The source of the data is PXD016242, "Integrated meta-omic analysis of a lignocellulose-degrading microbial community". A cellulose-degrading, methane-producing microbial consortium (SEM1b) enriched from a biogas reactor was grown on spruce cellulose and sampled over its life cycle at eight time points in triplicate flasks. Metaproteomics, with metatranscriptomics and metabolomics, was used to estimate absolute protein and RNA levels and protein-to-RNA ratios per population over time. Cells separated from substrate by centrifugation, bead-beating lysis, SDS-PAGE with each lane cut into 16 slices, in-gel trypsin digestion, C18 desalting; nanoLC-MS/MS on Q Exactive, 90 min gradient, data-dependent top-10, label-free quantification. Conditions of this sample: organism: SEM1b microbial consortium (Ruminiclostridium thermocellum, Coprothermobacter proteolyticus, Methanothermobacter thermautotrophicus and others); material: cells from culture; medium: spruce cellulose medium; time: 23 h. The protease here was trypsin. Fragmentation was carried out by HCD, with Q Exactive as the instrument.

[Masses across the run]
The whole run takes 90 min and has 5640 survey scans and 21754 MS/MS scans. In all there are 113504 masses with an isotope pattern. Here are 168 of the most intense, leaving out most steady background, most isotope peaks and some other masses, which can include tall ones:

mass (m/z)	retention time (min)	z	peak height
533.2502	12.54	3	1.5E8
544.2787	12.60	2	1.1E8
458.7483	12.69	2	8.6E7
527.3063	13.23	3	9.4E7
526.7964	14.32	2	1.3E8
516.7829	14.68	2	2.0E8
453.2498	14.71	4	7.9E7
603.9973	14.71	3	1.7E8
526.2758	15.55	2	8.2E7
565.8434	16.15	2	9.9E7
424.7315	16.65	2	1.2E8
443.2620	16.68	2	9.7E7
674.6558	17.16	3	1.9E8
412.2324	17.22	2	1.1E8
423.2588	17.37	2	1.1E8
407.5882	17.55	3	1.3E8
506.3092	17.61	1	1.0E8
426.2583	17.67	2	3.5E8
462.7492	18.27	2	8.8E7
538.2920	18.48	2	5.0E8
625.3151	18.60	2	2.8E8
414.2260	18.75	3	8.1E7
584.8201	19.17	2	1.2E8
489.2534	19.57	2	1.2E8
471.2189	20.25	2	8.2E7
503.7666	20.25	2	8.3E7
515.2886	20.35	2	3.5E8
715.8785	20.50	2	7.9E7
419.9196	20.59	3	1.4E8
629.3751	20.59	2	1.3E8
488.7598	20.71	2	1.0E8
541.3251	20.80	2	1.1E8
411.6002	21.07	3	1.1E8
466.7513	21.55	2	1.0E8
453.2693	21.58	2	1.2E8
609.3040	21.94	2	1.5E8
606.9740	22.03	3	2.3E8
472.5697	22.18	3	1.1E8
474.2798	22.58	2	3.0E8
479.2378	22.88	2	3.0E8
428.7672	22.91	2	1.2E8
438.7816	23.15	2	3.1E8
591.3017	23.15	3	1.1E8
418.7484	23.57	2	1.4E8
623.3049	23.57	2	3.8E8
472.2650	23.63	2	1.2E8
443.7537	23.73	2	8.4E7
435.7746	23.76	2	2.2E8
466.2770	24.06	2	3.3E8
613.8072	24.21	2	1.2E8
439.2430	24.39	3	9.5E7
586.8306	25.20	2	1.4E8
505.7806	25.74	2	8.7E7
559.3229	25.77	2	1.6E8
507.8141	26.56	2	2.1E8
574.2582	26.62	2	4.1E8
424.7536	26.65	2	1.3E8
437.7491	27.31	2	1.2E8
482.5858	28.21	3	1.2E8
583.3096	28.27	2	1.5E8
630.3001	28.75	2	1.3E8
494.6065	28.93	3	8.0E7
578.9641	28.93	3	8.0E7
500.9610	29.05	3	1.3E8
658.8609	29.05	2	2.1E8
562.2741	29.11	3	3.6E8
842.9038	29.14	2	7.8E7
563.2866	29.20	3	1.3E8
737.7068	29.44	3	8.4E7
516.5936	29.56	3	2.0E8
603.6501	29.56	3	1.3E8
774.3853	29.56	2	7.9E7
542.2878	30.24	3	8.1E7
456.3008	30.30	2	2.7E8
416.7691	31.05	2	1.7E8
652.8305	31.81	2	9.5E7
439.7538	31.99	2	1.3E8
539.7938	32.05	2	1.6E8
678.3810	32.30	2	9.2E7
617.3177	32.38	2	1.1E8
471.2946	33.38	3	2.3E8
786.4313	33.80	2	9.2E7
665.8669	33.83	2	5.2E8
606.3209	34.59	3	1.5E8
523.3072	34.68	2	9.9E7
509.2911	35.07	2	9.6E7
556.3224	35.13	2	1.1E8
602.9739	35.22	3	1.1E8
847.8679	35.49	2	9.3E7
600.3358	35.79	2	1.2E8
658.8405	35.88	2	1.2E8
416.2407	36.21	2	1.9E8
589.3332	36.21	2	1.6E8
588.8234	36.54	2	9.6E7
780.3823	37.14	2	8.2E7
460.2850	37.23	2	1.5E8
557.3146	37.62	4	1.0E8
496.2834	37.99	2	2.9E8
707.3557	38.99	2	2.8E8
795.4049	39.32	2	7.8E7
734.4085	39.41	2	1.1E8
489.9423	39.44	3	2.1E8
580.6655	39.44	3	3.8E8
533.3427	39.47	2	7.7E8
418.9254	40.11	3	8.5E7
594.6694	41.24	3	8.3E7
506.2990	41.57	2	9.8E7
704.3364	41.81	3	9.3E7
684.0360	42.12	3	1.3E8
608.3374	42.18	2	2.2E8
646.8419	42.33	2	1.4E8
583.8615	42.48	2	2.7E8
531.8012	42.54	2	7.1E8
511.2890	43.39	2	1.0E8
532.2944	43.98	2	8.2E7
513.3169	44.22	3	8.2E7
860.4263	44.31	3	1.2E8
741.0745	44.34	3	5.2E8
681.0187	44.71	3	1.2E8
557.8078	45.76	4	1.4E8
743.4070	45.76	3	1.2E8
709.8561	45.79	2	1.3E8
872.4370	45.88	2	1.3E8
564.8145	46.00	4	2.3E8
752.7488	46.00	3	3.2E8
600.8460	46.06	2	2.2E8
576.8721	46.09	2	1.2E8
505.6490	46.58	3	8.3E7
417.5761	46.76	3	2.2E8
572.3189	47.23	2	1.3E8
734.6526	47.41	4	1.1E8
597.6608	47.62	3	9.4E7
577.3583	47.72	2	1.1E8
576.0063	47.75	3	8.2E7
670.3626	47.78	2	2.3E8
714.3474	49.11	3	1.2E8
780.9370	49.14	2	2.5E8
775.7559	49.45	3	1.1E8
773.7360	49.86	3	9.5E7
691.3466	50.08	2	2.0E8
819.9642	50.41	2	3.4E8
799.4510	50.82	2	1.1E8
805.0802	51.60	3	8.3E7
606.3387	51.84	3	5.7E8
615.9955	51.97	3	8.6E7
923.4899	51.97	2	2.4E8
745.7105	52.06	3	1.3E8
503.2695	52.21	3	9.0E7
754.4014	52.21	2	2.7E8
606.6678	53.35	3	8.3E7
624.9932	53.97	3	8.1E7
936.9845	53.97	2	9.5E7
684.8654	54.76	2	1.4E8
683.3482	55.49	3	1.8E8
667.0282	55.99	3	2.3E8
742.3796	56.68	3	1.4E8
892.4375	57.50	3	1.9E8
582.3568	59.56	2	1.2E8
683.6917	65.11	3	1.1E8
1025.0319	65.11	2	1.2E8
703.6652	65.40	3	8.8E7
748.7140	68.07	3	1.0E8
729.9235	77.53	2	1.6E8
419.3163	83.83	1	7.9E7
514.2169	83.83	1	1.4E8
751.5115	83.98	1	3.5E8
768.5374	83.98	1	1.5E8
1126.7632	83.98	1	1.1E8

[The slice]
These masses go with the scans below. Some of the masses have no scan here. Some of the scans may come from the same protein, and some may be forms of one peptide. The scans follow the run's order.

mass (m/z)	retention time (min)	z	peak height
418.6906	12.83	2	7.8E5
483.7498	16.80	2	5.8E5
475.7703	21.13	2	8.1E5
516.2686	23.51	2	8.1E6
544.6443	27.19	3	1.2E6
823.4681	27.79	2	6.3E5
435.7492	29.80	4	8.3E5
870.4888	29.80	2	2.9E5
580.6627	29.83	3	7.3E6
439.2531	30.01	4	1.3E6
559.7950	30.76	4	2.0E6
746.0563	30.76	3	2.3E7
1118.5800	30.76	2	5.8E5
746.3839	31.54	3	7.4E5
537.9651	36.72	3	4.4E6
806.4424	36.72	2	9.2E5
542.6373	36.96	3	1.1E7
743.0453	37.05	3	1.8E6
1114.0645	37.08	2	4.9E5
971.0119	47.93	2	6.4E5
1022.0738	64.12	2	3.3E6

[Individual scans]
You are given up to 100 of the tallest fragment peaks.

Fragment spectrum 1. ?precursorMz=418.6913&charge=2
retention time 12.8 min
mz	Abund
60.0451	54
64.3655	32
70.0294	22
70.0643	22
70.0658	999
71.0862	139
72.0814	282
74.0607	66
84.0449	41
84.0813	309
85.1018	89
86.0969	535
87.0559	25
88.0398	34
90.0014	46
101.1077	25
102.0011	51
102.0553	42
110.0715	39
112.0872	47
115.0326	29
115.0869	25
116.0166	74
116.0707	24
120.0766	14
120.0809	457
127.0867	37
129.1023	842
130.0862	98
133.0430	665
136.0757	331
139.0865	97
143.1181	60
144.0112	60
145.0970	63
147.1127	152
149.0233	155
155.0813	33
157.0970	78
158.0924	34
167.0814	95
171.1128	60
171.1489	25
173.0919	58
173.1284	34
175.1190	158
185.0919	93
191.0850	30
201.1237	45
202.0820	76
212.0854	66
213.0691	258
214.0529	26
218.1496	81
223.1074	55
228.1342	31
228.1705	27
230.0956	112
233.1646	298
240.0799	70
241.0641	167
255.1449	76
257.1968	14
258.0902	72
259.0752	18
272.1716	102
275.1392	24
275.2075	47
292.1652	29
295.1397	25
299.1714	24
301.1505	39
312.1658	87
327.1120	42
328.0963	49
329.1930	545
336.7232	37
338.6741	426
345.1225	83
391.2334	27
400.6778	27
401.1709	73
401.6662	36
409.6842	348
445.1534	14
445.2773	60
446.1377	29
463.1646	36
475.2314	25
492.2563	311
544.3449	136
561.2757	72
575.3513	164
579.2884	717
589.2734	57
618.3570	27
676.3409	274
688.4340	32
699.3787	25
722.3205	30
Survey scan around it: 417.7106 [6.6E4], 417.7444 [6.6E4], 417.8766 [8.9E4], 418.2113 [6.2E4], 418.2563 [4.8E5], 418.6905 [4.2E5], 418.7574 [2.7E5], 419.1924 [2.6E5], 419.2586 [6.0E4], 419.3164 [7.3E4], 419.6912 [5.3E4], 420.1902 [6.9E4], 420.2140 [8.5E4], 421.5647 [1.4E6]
Candidates:
1) C[Carbamidomethyl]PSYGPR 99%
Protein: FAD-dependent pyridine nucleotide-disulfide oxidoreductase (TEPIRE1_1469, F4LUX7, Tepidanaerobacter acetatoxydans)
Peak annotations: imm. P at 70.07 | y(5) at 579.29 | a(1) at 133.04 | y(3) at 329.19 | y(6)++ at 338.67 | precursor-H2O++ at 409.68 | imm. Y at 136.08 | y(4) at 492.26 | y(6) at 676.34 | y(1) at 175.12 | a(2) at 230.10 | y(2) at 272.17 | int(PS-H2O) at 167.08 | int(PS) at 185.09 | y(3)-NH3 at 312.17 | b(3) at 345.12 | int(PS-CO) at 157.10 | y(2)-NH3 at 255.14 | y(5)-H2O at 561.28 | b(2) at 258.09 | b(2)-H2O at 240.08 | imm. S at 60.05 | imm. R-NH3 at 112.09 | b(3)-H2O at 327.11 | int(GP-CO) at 127.09 | y(1)-NH3 at 158.09 | int(GP) at 155.08 | y(4)-NH3 at 475.23

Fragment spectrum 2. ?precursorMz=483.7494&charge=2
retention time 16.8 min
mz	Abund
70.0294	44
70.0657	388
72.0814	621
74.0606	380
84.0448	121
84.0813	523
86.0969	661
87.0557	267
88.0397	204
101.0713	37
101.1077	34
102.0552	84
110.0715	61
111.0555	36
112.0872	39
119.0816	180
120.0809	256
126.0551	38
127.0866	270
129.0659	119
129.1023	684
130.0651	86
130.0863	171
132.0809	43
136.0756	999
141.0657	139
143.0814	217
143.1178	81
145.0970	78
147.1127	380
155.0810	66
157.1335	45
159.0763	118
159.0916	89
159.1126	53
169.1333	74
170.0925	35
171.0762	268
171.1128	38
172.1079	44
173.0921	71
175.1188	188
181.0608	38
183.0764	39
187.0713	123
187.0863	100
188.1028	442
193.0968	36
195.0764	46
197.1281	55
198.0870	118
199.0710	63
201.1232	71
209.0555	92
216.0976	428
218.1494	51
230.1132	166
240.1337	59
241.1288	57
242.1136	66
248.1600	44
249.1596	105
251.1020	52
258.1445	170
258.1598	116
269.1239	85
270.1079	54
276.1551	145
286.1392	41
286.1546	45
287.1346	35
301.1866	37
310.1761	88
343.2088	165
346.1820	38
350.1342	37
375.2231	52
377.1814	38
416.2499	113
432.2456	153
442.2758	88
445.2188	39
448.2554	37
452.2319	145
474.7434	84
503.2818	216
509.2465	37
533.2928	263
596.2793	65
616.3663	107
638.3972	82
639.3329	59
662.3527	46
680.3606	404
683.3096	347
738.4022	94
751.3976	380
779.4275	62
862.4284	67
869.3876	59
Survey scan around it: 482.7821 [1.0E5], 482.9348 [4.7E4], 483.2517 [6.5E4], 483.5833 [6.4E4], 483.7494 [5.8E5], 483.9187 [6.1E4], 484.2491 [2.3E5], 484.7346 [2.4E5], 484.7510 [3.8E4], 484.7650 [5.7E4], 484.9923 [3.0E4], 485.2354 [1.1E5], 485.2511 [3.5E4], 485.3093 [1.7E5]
Candidates:
1) NTAFTGVEK 99%
Protein: Tetratricopeptide TPR_1 repeat-containing protein (Cthe_1383, A3DF86, Acetivibrio thermocellus)
Peak annotations: y(1)-H2O at 129.10 | imm. V at 72.08 | imm. K-NH3 at 84.08 | a(2) at 188.10 | b(2) at 216.10 | y(6) at 680.36 | y(1) at 147.11 | y(7) at 751.40 | imm. T at 74.06 | a(1) at 87.06 | y(5) at 533.29 | imm. F at 120.08 | y(1)-NH3 at 130.09 | y(2)-H2O at 258.14 | y(4) at 432.25 | y(2) at 276.16 | imm. E-H2O at 84.04 | b(2)-H2O at 198.09 | b(3)-H2O at 269.12 | precursor-H2O++ at 474.74 | imm. E at 102.06 | b(2)-NH3 at 199.07 | b(3)-NH3 at 270.11 | y(3) at 375.22 | y(6)-H2O at 662.35 | int(GVE) at 286.14 | int(AFTG) at 377.18 | b(3) at 287.13 | imm. K at 101.11

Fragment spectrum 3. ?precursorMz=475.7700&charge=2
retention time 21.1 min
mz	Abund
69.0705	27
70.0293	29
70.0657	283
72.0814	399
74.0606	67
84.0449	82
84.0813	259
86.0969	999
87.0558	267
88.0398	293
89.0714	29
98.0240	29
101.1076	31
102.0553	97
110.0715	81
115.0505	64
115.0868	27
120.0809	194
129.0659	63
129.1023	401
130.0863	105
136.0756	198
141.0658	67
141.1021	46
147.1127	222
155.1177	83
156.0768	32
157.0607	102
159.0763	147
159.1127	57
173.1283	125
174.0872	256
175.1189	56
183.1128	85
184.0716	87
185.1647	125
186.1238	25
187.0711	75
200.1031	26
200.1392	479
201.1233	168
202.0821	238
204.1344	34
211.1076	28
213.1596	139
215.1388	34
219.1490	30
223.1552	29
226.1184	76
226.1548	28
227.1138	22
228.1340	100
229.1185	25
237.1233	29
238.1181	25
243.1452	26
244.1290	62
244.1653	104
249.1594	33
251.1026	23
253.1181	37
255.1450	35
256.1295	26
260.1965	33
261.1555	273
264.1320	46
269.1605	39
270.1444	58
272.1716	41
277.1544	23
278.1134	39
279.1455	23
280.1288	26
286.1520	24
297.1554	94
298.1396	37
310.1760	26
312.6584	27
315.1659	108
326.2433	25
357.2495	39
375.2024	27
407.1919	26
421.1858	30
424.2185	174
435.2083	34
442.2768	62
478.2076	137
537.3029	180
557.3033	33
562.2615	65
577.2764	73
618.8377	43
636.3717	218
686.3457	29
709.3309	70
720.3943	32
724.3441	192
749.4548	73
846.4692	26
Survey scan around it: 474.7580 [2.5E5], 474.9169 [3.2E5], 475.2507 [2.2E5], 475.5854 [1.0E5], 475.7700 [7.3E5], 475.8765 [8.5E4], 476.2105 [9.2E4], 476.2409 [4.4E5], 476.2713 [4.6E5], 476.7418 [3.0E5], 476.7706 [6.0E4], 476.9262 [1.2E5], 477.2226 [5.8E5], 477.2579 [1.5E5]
Candidates:
1) NSIVLYNK 99%
Protein: Tetratricopeptide TPR_1 repeat-containing protein (Cthe_1383, A3DF86, Acetivibrio thermocellus)
Peak annotations: imm. L/I at 86.10 | y(1)-H2O at 129.10 | imm. V at 72.08 | y(2) at 261.16 | a(1) at 87.06 | imm. K-NH3 at 84.08 | a(2) at 174.09 | b(2) at 202.08 | y(1) at 147.11 | y(5) at 636.37 | imm. Y at 136.08 | y(4) at 537.30 | y(3) at 424.22 | int(SI) at 201.12 | int(IV) at 213.16 | int(SI-CO) at 173.13 | int(IV-CO) at 185.16 | b(3) at 315.17 | y(1)-NH3 at 130.09 | b(3)-H2O at 297.16 | b(2)-H2O at 184.07 | int(SI-H2O) at 183.11 | y(6) at 749.45 | y(2)-NH3 at 244.13 | int(YN) at 278.11 | b(3)-NH3 at 298.14 | int(LY-CO) at 249.16 | imm. K at 101.11 | y(2)-H2O at 243.15 | y(3)-NH3 at 407.19 | y(5)-NH3++ at 310.18 | int(IVL) at 326.24 | int(LY) at 277.15

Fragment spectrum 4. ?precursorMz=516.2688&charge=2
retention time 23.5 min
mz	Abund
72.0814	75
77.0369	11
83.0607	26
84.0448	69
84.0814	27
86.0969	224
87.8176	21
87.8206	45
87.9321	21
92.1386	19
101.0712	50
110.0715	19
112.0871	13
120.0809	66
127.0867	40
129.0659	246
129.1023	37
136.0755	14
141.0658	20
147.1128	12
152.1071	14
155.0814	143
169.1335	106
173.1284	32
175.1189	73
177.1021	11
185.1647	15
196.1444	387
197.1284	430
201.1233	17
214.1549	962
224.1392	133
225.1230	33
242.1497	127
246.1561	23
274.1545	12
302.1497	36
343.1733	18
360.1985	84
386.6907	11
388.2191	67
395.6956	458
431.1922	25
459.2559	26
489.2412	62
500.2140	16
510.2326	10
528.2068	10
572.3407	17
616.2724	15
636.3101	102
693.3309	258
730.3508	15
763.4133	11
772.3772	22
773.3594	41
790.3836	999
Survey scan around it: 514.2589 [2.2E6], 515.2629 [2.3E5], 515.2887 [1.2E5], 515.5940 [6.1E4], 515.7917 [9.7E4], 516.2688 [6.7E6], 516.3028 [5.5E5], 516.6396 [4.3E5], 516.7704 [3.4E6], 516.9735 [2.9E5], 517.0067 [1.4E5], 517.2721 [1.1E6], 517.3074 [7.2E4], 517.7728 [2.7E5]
Candidates:
1) QIPGFENAR 99%
Protein: FAD-dependent pyridine nucleotide-disulfide oxidoreductase (TEPIRE1_1469, F4LUX7, Tepidanaerobacter acetatoxydans)
Peak annotations: y(7) at 790.38 | a(2) at 214.15 | y(7)++ at 395.70 | y(6) at 693.33 | imm. L/I at 86.10 | int(PG) at 155.08 | b(2)-H2O at 224.14 | b(2) at 242.15 | y(5) at 636.31 | y(3) at 360.20 | y(1) at 175.12 | imm. E-H2O at 84.04 | imm. F at 120.08 | y(4) at 489.24 | a(1) at 101.07 | y(7)-NH3 at 773.36 | int(PG-CO) at 127.09 | int(PGF) at 302.15 | b(2)-NH3 at 225.12 | int(PGFE) at 431.19 | y(2) at 246.16 | y(7)-H2O at 772.38 | y(3)-NH3 at 343.17 | int(PGFENA) at 616.27 | imm. R-NH3 at 112.09 | y(7)-H2O++ at 386.69
Probable second peptide in the scan: KVHPDVSLVIAPGSK, 3+, precursor 516.31. Ions: y(1) at 147.11 | y(4) at 388.22 | y(5) at 459.26 | y(6) at 572.34 | b(7) at 763.41

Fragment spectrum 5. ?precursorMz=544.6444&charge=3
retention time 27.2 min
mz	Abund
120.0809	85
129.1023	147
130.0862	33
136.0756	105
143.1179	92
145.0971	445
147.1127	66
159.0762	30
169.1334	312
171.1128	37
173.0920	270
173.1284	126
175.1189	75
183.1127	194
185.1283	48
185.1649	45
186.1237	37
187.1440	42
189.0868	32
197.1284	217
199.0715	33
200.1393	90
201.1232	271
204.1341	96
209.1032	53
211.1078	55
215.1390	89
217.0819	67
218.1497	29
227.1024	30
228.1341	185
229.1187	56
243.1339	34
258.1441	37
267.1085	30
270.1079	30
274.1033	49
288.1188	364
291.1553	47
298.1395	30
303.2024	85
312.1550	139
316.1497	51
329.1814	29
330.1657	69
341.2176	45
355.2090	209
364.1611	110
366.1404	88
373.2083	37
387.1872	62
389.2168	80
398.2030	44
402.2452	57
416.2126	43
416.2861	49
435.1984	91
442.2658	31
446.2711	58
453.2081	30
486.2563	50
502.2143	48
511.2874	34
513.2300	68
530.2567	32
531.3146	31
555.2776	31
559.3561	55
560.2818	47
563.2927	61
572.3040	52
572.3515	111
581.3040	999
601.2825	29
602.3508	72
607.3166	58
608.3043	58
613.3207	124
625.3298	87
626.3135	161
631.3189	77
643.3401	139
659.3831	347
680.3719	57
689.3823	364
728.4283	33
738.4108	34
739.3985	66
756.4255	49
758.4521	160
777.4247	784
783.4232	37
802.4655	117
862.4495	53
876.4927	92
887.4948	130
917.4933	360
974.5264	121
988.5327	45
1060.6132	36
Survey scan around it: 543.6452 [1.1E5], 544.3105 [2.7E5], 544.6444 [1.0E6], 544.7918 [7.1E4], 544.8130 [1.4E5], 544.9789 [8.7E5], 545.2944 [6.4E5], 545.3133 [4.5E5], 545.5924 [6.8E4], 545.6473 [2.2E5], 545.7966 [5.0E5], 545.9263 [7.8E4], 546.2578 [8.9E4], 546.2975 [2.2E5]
Candidates:
1) LNSTGVAVIPVPEHAK 70%
2) LNSTGVAIVPVPEHAK 30%
Protein: FAD-dependent pyridine nucleotide-disulfide oxidoreductase (TEPIRE1_1469, F4LUX7, Tepidanaerobacter acetatoxydans), if the peptide is right
Peak annotations, assuming the first: y(5) at 581.30 | y(7) at 777.42 | y(13)++ at 659.38 | y(2)-NH3 at 201.12 | y(3) at 355.21 | b(2) at 228.13 | b(7)-NH3 at 626.31 | y(1)-H2O at 129.10 | b(7) at 643.34 | int(PEH) at 364.16 | int(PEHA) at 435.20 | a(2) at 200.14 | b(7)-H2O at 625.33 | y(7)++ at 389.22 | int(PVPEHA) at 631.32 | y(1) at 147.11 | y(5)-H2O at 563.29 | y(6) at 680.37 | b(2)-NH3 at 211.11 | b(6) at 572.30 | int(PVPEH) at 560.28 | y(5)++ at 291.16 | b(4)-H2O at 398.20 | b(4) at 416.21 | int(TGV) at 258.14 | y(10) at 1060.61 | y(1)-NH3 at 130.09 | b(6)-NH3 at 555.28 | b(3)-NH3 at 298.14 | y(2) at 218.15 | int(TGVA) at 329.18

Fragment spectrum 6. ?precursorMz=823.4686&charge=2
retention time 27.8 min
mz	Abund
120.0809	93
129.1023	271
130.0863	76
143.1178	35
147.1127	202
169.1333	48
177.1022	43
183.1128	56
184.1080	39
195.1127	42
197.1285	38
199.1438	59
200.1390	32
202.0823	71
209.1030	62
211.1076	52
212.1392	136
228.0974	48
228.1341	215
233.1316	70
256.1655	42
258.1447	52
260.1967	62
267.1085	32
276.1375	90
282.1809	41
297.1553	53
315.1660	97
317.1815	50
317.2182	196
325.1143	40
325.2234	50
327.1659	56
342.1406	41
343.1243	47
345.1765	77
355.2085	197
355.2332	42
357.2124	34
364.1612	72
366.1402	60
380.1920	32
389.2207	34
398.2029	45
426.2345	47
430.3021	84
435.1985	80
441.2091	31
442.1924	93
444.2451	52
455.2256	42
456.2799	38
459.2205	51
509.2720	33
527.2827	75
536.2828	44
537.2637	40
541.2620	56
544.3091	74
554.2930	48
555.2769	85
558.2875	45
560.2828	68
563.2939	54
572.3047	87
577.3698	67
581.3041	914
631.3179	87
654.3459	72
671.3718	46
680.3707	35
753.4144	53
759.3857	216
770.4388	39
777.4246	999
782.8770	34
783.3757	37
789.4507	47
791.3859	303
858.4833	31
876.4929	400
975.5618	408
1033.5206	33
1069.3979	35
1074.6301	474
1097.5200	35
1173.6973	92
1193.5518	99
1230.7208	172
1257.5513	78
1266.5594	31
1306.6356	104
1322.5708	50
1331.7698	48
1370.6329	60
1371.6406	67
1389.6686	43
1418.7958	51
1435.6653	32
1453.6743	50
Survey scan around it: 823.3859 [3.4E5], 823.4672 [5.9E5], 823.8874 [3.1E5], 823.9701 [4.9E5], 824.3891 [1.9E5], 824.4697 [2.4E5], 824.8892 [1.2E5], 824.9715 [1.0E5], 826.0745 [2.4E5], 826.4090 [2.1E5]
Candidates: none found

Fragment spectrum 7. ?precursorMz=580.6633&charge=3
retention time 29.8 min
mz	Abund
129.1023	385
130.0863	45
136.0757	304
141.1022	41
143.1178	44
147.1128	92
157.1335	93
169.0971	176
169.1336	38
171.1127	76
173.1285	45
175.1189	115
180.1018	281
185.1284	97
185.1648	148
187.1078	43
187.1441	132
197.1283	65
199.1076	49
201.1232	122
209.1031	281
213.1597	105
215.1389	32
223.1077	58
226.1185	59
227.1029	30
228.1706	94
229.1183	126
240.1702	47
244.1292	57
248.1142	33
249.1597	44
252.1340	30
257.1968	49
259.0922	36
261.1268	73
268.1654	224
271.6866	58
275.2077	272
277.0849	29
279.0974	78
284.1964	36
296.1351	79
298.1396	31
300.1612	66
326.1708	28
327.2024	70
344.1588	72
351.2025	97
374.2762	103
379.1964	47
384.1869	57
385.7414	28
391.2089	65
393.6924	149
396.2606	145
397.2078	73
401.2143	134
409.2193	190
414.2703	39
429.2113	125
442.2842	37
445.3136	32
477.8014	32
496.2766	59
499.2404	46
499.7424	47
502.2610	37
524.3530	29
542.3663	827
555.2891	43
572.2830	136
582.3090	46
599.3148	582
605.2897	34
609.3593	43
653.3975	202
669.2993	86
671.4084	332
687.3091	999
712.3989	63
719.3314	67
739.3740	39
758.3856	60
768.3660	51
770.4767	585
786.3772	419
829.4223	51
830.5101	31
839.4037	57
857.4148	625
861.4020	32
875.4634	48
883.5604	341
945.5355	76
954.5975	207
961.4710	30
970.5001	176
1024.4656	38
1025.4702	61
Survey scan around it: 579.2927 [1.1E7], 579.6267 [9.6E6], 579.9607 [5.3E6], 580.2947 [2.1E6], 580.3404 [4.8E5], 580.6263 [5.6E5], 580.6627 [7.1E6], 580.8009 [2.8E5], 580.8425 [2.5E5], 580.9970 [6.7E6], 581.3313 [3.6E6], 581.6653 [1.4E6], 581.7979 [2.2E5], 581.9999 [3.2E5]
Candidates:
1) HASLYDVALVEPAVKK 99%
Protein: FAD-dependent pyridine nucleotide-disulfide oxidoreductase (TEPIRE1_1469, F4LUX7, Tepidanaerobacter acetatoxydans)
Peak annotations: b(6) at 687.31 | y(5) at 542.37 | b(8) at 857.41 | y(7) at 770.48 | b(7) at 786.38 | y(1)-H2O at 129.10 | y(8) at 883.56 | y(6) at 671.41 | imm. Y at 136.08 | b(2) at 209.10 | y(2) at 275.21 | int(PAV) at 268.17 | y(9) at 954.60 | y(6)-H2O at 653.40 | b(4) at 409.22 | int(PA) at 169.10 | b(9) at 970.50 | b(7)++ at 393.69 | int(LV-CO) at 185.16 | int(PAVK) at 396.26 | b(5) at 572.28 | int(VE) at 229.12 | b(8)++ at 429.21 | int(SL) at 201.12 | int(LV) at 213.16 | y(3) at 374.28 | int(AL) at 185.13 | int(VK) at 228.17 | int(AL-CO) at 157.13 | y(1) at 147.11 | b(6)-H2O at 669.30 | b(3) at 296.14 | int(YD) at 279.10 | int(VA) at 171.11 | int(VEPA) at 397.21 | b(6)++ at 344.16 | y(6)-H2O++ at 327.20 | b(4)-H2O at 391.21 | a(7) at 758.39 | y(5)++ at 271.69 | b(8)-H2O at 839.40 | b(7)-H2O at 768.37 | a(8) at 829.42 | y(2)-H2O at 257.20 | int(EP-CO) at 199.11 | int(SL-CO) at 173.13 | y(1)-NH3 at 130.09 | int(VA-CO) at 143.12 | int(PA-CO) at 141.10 | y(8)++ at 442.28 | int(VAL) at 284.20 | y(9)++ at 477.80 | y(4) at 445.31 | int(EPA) at 298.14 | int(EP) at 227.10 | y(7)++ at 385.74 | int(VEP) at 326.17

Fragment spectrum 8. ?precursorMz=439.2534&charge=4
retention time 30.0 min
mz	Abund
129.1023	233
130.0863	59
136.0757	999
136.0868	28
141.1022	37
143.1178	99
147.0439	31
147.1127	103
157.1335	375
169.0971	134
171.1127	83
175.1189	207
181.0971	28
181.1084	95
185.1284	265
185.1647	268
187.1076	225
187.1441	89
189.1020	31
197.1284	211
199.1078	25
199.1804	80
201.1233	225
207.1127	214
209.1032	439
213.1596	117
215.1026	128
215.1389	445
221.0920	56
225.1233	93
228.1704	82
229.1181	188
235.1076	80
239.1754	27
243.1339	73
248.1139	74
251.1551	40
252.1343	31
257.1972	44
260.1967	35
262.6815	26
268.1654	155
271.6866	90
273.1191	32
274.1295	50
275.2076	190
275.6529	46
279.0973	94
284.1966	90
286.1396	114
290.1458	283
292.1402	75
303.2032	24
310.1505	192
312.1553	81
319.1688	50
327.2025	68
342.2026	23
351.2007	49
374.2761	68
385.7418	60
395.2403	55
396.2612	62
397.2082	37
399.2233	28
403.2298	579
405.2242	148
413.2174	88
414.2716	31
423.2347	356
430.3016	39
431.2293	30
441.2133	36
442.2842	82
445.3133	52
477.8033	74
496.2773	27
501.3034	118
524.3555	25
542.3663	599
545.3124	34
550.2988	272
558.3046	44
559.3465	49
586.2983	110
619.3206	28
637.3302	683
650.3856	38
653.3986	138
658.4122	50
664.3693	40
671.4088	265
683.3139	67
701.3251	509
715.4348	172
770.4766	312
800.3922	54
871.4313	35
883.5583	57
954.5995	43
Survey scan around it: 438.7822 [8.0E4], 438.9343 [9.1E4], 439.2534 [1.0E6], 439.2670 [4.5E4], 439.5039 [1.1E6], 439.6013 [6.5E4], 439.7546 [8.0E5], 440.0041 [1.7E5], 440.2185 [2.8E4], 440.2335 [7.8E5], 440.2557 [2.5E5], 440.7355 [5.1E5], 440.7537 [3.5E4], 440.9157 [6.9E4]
Candidates: unidentified

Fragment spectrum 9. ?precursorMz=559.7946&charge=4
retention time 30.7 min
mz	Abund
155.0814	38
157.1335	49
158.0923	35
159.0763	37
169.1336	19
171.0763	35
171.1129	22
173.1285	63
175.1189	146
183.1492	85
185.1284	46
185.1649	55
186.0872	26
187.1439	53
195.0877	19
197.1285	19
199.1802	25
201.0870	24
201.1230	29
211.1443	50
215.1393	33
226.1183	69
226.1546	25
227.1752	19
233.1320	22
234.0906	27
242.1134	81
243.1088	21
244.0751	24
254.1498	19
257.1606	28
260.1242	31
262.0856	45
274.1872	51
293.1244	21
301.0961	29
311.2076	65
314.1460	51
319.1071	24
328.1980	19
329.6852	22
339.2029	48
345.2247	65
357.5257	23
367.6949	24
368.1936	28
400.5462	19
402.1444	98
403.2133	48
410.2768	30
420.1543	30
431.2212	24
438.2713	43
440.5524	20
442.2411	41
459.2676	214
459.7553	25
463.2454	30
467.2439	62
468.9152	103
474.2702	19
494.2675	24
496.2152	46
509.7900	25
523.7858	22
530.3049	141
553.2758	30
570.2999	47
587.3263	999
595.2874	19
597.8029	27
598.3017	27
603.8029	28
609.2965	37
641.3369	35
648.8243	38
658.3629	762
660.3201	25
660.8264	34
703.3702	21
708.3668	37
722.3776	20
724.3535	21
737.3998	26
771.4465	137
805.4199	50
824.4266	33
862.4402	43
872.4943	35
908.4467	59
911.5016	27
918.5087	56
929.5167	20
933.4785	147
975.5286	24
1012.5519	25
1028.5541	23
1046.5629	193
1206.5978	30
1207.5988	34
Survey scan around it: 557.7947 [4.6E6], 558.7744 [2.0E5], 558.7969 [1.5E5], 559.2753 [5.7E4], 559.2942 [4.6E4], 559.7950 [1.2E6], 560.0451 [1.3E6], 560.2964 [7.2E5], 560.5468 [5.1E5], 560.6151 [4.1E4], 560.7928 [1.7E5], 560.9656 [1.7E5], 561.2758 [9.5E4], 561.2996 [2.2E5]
Candidates:
1) AGPLVGHTEAIC[Carbamidomethyl]TGTLAGANAVR 99%
Protein: FAD-dependent pyridine nucleotide-disulfide oxidoreductase (TEPIRE1_1469, F4LUX7, Tepidanaerobacter acetatoxydans)
Peak annotations: y(6) at 587.33 | y(7) at 658.36 | y(4) at 459.27 | b(11) at 1046.56 | b(10) at 933.48 | y(1) at 175.12 | y(5) at 530.30 | y(8) at 771.45 | int(PL-CO) at 183.15 | int(TGT-H2O) at 242.11 | b(3) at 226.12 | y(3) at 345.22 | a(4) at 311.21 | b(10)++ at 467.24 | int(TL-CO) at 187.14 | y(2) at 274.19 | int(AGAN) at 314.15 | int(PL) at 211.14 | int(AI-CO) at 157.13 | b(4) at 339.20 | y(6)-NH3 at 570.30 | int(AI) at 185.13 | int(C[Carbamidomethyl]T) at 262.09 | b(9) at 862.44 | b(5) at 438.27 | y(4)-NH3 at 442.24 | int(GP) at 155.08 | int(TG) at 159.08 | y(1)-NH3 at 158.09 | y(7)-NH3 at 641.34 | y(9) at 872.49 | b(12) M+1 at 1207.60 | int(TL) at 215.14 | int(TGT) at 260.12 | a(5) at 410.28 | b(12) at 1206.60 | int(C[Carbamidomethyl]TGT) at 420.15 | int(C[Carbamidomethyl]TG-H2O) at 301.10 | y(2)-NH3 at 257.16 | b(12)++ at 603.80 | int(C[Carbamidomethyl]T-CO) at 234.09 | y(10)-H2O at 911.50 | int(AN) at 186.09 | y(11)-H2O at 1012.55 | int(C[Carbamidomethyl]T-H2O) at 244.08 | int(C[Carbamidomethyl]TG) at 319.11 | int(EA) at 201.09 | b(11)-H2O at 1028.55 | int(AV) at 171.11 | y(7)++ at 329.69 | b(11)++ at 523.79 | b(15)-H2O++ at 724.35 | y(21)+++ at 703.37 | int(GAN) at 243.11 | y(10) at 929.52 | y(22)+++ at 722.38 | int(GH) at 195.09 | int(TL-H2O) at 197.13 | y(3)-NH3 at 328.20

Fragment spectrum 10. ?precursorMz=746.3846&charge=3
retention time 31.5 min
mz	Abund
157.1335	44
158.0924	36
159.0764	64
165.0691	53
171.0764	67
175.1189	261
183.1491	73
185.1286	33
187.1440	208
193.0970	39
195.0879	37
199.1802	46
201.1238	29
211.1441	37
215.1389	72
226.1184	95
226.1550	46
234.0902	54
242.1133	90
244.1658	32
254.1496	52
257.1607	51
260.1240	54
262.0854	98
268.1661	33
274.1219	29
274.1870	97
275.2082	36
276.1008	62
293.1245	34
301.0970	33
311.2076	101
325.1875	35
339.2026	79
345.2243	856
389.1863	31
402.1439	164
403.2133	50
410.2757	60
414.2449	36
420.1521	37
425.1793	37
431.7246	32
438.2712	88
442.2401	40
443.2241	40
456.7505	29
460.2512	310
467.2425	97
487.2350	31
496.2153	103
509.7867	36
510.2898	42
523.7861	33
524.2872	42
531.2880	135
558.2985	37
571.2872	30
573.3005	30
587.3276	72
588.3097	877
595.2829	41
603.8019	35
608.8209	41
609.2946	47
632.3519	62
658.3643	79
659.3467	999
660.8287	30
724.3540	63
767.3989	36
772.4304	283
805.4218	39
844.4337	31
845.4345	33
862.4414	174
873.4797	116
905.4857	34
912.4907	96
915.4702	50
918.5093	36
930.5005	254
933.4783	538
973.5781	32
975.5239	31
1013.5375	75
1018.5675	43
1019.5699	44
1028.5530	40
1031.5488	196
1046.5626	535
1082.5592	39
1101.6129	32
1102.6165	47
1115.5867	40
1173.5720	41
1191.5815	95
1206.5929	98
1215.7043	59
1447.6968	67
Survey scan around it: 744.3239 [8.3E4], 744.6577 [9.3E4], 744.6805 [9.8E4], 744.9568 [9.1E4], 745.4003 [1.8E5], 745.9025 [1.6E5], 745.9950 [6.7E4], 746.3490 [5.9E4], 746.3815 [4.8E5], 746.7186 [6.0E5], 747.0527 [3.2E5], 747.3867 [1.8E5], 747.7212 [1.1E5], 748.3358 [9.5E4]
Compared with scan 9, this peptide measures about 0.98 Da heavier. The peaks in common include scan 9's b(10)++, b(11), b(11)++, b(12), b(12)++, y(1), y(2) and y(3). Moved by the same mass: that scan's y(4) to 460.25, y(5) to 531.29, y(6) to 588.31, y(7) to 659.35, y(8) to 772.43.
Candidates:
1) AGPLVGHTEAIC[Carbamidomethyl]TGTLAGAN[Deamidated]AVR 99%
Protein: FAD-dependent pyridine nucleotide-disulfide oxidoreductase (TEPIRE1_1469, F4LUX7, Tepidanaerobacter acetatoxydans)
Peak annotations: y(7) at 659.35 | y(6) at 588.31 | y(3) at 345.22 | b(10) at 933.48 | b(11) at 1046.56 | y(4) at 460.25 | y(8) at 772.43 | y(1) at 175.12 | y(10) at 930.50 | int(TL-CO) at 187.14 | y(11) at 1031.55 | b(9) at 862.44 | y(5) at 531.29 | y(9) at 873.48 | a(4) at 311.21 | b(12) at 1206.59 | int(C[Carbamidomethyl]T) at 262.09 | b(10)++ at 467.24 | y(2) at 274.19 | y(10)-H2O at 912.49 | y(12) at 1191.58 | b(3) at 226.12 | int(TGT-H2O) at 242.11 | b(5) at 438.27 | b(4) at 339.20 | y(11)-H2O at 1013.54 | int(PL-CO) at 183.15 | int(TL) at 215.14 | b(15)-H2O at 1447.70 | int(TG) at 159.08 | b(15)-H2O++ at 724.35 | b(7) at 632.35 | a(5) at 410.28 | int(TGT) at 260.12 | int(C[Carbamidomethyl]T-CO) at 234.09 | y(2)-NH3 at 257.16 | b(10)-H2O at 915.47 | a(11) M+1 at 1019.57 | int(AI-CO) at 157.13 | a(11) at 1018.57 | b(11)++ M+1 at 524.29 | y(12)-H2O at 1173.57 | y(4)-NH3 at 443.22 | y(4)-H2O at 442.24 | b(11)-H2O at 1028.55 | int(GHTE) at 425.18 | int(GH) at 195.09 | int(PL) at 211.14 | int(C[Carbamidomethyl]TGT) at 420.15 | y(1)-NH3 at 158.09 | b(12)++ at 603.80 | a(10) at 905.49 | int(AI) at 185.13 | b(11)++ at 523.79 | int(GPL) at 268.17 | b(9)-H2O M+1 at 845.43 | b(9)++ at 431.72 | b(9)-H2O at 844.43 | y(6)-NH3 at 571.29 | int(IC[Carbamidomethyl]) at 274.12 | y(10)-H2O++ at 456.75

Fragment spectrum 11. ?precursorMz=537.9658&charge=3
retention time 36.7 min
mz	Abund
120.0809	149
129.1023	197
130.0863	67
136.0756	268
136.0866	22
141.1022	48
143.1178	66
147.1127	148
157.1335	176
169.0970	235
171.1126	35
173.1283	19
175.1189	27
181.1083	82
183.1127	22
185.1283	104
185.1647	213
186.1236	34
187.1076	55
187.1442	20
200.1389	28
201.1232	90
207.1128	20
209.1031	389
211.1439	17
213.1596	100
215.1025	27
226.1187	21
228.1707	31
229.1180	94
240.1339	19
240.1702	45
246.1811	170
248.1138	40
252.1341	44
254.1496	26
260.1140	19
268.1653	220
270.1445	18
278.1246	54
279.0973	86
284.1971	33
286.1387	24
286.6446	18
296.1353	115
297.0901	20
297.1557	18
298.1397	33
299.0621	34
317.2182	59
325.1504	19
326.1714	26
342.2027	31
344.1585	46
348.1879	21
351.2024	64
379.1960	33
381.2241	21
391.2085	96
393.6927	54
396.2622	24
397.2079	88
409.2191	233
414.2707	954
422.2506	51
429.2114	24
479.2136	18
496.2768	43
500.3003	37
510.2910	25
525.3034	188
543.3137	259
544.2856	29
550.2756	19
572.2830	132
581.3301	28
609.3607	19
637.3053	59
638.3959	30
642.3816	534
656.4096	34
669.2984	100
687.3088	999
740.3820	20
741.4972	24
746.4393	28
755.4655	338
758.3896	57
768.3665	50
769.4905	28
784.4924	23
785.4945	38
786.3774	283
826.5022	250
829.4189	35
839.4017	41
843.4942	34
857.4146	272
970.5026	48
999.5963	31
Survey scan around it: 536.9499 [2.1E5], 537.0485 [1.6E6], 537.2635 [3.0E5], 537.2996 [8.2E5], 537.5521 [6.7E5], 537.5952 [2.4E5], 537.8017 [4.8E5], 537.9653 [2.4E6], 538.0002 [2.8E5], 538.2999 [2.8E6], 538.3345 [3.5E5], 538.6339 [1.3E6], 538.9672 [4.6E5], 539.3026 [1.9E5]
Relative to scan 7, this peptide measures about 128.09 Da lighter. The peaks in common include that scan's b(6), b(6)++, b(7), b(7)++, b(8), b(8)++, b(9) and y(1). Moved by the same mass: scan 7's y(3) to 246.18 (y(2) here), y(4) to 317.22 (y(3) here), y(5) to 414.27 (y(4) here), y(6) to 543.31 (y(5) here), y(7) to 642.38 (y(6) here).
Candidates:
1) HASLYDVALVEPAVK 99%
Protein: FAD-dependent pyridine nucleotide-disulfide oxidoreductase (TEPIRE1_1469, F4LUX7, Tepidanaerobacter acetatoxydans)
Peak annotations: b(6) at 687.31 | y(4) at 414.27 | y(6) at 642.38 | b(2) at 209.10 | y(7) at 755.47 | b(7) at 786.38 | b(8) at 857.41 | imm. Y at 136.08 | y(5) at 543.31 | y(8) at 826.50 | int(PA) at 169.10 | b(4) at 409.22 | int(PAV) at 268.17 | int(LV-CO) at 185.16 | y(1)-H2O at 129.10 | y(5)-H2O at 525.30 | int(AL-CO) at 157.13 | y(2) at 246.18 | y(1) at 147.11 | b(5) at 572.28 | b(3) at 296.14 | int(AL) at 185.13 | int(LV) at 213.16 | b(6)-H2O at 669.30 | b(4)-H2O at 391.21 | int(VE) at 229.12 | int(SL) at 201.12 | int(VEPA) at 397.21 | int(YD) at 279.10 | a(2) at 181.11 | y(1)-NH3 at 130.09 | int(VA-CO) at 143.12 | y(3) at 317.22 | int(DV-CO) at 187.11 | b(3)-H2O at 278.12 | b(7)++ at 393.69 | b(7)-H2O at 768.37 | int(PA-CO) at 141.10 | b(9) at 970.50 | b(6)++ at 344.16 | b(8)-H2O at 839.40 | a(8) at 829.42 | int(VA) at 171.11 | int(EPA) at 298.14 | int(VAL) at 284.20 | y(2)-H2O at 228.17 | int(LVE) at 342.20 | a(5) at 544.29 | int(DV) at 215.10 | int(VEP) at 326.17 | y(4)-H2O at 396.26 | b(8)++ at 429.21 | int(DVA) at 286.14 | int(SL-H2O) at 183.11 | a(4) at 381.22 | int(SL-CO) at 173.13 | b(5)++ at 286.64 | int(SLYD) at 479.21

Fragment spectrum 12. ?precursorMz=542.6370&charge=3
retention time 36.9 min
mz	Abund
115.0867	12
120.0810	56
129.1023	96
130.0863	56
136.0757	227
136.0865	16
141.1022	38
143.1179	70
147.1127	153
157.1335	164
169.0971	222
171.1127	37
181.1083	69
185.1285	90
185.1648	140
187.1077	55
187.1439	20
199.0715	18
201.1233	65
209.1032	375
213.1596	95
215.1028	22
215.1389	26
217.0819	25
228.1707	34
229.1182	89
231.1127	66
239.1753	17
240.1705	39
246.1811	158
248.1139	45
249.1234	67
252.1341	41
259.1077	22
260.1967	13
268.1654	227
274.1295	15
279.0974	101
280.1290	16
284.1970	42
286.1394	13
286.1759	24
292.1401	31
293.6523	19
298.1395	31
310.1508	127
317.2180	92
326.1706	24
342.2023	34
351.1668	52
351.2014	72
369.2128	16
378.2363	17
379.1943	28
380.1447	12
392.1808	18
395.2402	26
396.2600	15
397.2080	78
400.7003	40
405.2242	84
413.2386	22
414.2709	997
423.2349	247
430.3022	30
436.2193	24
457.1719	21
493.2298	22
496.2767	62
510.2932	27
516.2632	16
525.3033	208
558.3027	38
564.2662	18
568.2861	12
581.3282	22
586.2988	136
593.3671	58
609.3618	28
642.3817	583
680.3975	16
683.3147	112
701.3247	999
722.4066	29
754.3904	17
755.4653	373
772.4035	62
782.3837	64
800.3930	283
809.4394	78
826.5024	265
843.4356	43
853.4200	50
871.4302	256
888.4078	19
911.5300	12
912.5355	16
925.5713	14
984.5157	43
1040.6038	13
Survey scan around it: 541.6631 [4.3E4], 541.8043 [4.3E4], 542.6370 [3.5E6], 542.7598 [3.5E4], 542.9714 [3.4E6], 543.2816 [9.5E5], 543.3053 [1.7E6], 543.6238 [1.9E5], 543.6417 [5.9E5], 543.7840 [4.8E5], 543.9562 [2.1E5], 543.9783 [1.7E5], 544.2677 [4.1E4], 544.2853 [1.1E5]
Candidates: unassigned

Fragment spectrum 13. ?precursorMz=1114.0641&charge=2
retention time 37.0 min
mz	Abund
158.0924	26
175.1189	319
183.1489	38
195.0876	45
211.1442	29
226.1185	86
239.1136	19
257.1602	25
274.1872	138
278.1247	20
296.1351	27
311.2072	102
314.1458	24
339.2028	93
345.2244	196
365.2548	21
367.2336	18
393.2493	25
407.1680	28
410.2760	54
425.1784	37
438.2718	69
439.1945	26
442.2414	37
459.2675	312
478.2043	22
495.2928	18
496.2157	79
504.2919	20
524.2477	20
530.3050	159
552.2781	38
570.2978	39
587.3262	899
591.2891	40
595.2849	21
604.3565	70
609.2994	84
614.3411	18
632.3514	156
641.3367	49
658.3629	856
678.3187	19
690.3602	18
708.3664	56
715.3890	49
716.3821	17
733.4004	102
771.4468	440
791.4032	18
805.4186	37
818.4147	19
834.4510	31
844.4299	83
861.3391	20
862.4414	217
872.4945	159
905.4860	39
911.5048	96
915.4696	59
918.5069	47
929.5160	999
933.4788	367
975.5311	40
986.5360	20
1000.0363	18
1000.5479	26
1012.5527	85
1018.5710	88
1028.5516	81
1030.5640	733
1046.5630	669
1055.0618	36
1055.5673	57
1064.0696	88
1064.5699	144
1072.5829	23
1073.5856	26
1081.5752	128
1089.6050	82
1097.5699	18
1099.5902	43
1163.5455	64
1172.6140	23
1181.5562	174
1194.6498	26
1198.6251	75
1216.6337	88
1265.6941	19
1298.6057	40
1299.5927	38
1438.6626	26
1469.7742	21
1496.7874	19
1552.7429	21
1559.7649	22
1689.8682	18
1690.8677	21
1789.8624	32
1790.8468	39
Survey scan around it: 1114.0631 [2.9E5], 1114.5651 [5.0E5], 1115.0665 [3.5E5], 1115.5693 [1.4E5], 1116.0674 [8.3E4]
Compared with scan 9, the neutral mass is about 9.04 Da lighter. Recurring here: scan 9's y(3), y(4), y(5), y(6), y(7), y(8), y(9) and y(10).
Candidates:
1) AGPLVGHTEAIC[Trioxidation]TGTLAGANAVR 90%
Protein: FAD-dependent pyridine nucleotide-disulfide oxidoreductase (TEPIRE1_1469, F4LUX7, Tepidanaerobacter acetatoxydans)
Peak annotations: y(10) at 929.52 | y(6) at 587.33 | y(7) at 658.36 | y(11) at 1030.56 | b(11) at 1046.56 | y(8) at 771.45 | b(10) at 933.48 | y(1) at 175.12 | y(4) at 459.27 | b(9) at 862.44 | y(3) at 345.22 | y(12) at 1181.56 | y(9) at 872.49 | y(5) at 530.31 | b(7) at 632.35 | y(2) at 274.19 | a(4) at 311.21 | b(8) at 733.40 | y(10)-H2O at 911.50 | b(4) at 339.20 | a(11) at 1018.57 | b(3) at 226.12 | y(11)-H2O at 1012.55 | b(9)-H2O at 844.43 | b(11)-H2O at 1028.55 | a(7) at 604.36 | b(5) at 438.27 | y(12)-H2O at 1163.55 | b(10)-H2O at 915.47 | a(5) at 410.28 | y(7)-NH3 at 641.34 | b(8)-H2O at 715.39 | int(GH) at 195.09 | b(13) at 1298.61 | a(10) at 905.49 | y(6)-NH3 at 570.30 | int(PL-CO) at 183.15 | y(4)-NH3 at 442.24 | int(GHTE) at 425.18 | y(18) at 1789.86 | a(9) at 834.45 | int(PL) at 211.14 | int(GHT) at 296.14 | b(15)-H2O at 1438.66 | int(HTEA) at 439.19 | y(1)-NH3 at 158.09 | y(2)-NH3 at 257.16 | int(AGAN) at 314.15 | int(GHT-H2O) at 278.12 | int(PLVGH) at 504.29 | int(HT) at 239.11 | b(14)++ at 678.32 | b(6) at 495.29 | int(GPLV) at 367.23 | b(7)-H2O at 614.34

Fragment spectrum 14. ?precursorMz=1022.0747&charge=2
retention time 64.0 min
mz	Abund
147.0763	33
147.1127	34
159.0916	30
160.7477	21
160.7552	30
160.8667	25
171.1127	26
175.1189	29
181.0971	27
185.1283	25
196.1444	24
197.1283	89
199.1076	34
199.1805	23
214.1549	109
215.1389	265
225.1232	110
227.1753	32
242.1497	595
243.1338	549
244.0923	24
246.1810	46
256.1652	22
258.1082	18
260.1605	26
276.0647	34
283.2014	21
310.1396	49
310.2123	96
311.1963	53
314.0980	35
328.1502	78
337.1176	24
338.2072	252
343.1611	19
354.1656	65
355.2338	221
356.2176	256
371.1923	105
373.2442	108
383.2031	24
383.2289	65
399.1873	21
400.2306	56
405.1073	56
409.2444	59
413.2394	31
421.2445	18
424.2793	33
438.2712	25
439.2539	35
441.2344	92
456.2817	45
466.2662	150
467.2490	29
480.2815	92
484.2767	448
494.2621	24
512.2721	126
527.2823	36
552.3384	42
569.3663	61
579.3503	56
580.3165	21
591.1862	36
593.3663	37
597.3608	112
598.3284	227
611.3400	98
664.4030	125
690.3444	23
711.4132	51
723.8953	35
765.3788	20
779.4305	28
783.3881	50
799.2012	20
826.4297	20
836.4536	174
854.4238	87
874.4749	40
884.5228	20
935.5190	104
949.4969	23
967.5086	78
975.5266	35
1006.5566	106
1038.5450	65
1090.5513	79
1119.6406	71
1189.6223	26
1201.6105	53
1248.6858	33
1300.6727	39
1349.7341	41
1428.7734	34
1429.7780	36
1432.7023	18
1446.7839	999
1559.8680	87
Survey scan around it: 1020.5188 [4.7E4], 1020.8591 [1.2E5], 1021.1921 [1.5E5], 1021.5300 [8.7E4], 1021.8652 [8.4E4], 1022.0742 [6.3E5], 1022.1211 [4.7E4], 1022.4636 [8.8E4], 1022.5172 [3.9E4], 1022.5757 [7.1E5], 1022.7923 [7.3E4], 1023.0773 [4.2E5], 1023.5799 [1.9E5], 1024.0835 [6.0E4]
Candidates:
1) ELVQIPTELAIGDAIAYVK 75%
Protein: FAD-dependent pyridine nucleotide-disulfide oxidoreductase (TEPIRE1_1469, F4LUX7, Tepidanaerobacter acetatoxydans), if the peptide is right
Peak annotations: int(AIG) at 242.15 | b(2) at 243.13 | a(2) at 215.14 | int(LAIG) at 355.23 | y(8) at 836.45 | y(9)-H2O++ at 466.27 | int(PTELA) at 512.27 | y(6) at 664.40 | b(2)-H2O at 225.12 | int(DAIA) at 371.19 | y(4) at 480.28 | int(IPTE) at 441.23 | int(PTE) at 328.15 | y(3) at 409.24 | int(PTE-H2O) at 310.14 | y(2) at 246.18 | y(5) at 593.37 | y(1) at 147.11 | y(7) at 779.43 | int(VQIP) at 438.27 | int(GDA) at 244.09 | int(AIA) at 256.17

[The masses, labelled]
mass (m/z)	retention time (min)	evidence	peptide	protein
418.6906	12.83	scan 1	C[Carbamidomethyl]PSYGPR	FAD-dependent pyridine nucleotide-disulfide oxidoreductase (F4LUX7)
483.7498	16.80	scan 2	NTAFTGVEK	Tetratricopeptide TPR_1 repeat-containing protein (A3DF86)
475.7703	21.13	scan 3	NSIVLYNK	Tetratricopeptide TPR_1 repeat-containing protein (A3DF86)
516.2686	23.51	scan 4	QIPGFENAR	FAD-dependent pyridine nucleotide-disulfide oxidoreductase (F4LUX7)
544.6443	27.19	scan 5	LNSTGVAVIPVPEHAK (uncertain)	FAD-dependent pyridine nucleotide-disulfide oxidoreductase (F4LUX7), if the peptide is right
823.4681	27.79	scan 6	not assigned	-
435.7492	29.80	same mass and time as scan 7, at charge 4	HASLYDVALVEPAVKK	FAD-dependent pyridine nucleotide-disulfide oxidoreductase (F4LUX7)
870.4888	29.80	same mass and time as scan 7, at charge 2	HASLYDVALVEPAVKK	FAD-dependent pyridine nucleotide-disulfide oxidoreductase (F4LUX7)
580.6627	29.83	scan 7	HASLYDVALVEPAVKK	FAD-dependent pyridine nucleotide-disulfide oxidoreductase (F4LUX7)
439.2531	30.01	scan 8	not assigned	-
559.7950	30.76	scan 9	AGPLVGHTEAIC[Carbamidomethyl]TGTLAGANAVR	FAD-dependent pyridine nucleotide-disulfide oxidoreductase (F4LUX7)
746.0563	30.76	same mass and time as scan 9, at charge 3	AGPLVGHTEAIC[Carbamidomethyl]TGTLAGANAVR	FAD-dependent pyridine nucleotide-disulfide oxidoreductase (F4LUX7)
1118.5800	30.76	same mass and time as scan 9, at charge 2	AGPLVGHTEAIC[Carbamidomethyl]TGTLAGANAVR	FAD-dependent pyridine nucleotide-disulfide oxidoreductase (F4LUX7)
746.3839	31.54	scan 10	AGPLVGHTEAIC[Carbamidomethyl]TGTLAGAN[Deamidated]AVR	FAD-dependent pyridine nucleotide-disulfide oxidoreductase (F4LUX7)
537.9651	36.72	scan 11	HASLYDVALVEPAVK	FAD-dependent pyridine nucleotide-disulfide oxidoreductase (F4LUX7)
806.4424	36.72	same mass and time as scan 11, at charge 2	HASLYDVALVEPAVK	FAD-dependent pyridine nucleotide-disulfide oxidoreductase (F4LUX7)
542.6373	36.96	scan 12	not assigned	-
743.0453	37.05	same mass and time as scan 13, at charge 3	AGPLVGHTEAIC[Trioxidation]TGTLAGANAVR	FAD-dependent pyridine nucleotide-disulfide oxidoreductase (F4LUX7)
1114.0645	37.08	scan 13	AGPLVGHTEAIC[Trioxidation]TGTLAGANAVR	FAD-dependent pyridine nucleotide-disulfide oxidoreductase (F4LUX7)
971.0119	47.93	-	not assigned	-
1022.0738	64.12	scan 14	ELVQIPTELAIGDAIAYVK (uncertain)	FAD-dependent pyridine nucleotide-disulfide oxidoreductase (F4LUX7), if the peptide is right

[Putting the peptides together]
- Scans 1, 4, 7, 9, 10, 11 and 13: 5 peptides of FAD-dependent pyridine nucleotide-disulfide oxidoreductase (TEPIRE1_1469, F4LUX7, Tepidanaerobacter acetatoxydans). These scans cover residues 86-101, 169-175, 278-286 and 326-348 of its 427 residues. Scans 5 and 14 may belong here too.
- Scans 2 and 3: 2 peptides of Tetratricopeptide TPR_1 repeat-containing protein (Cthe_1383, A3DF86, Acetivibrio thermocellus). These scans cover residues 32-39 and 274-282 of its 385 residues.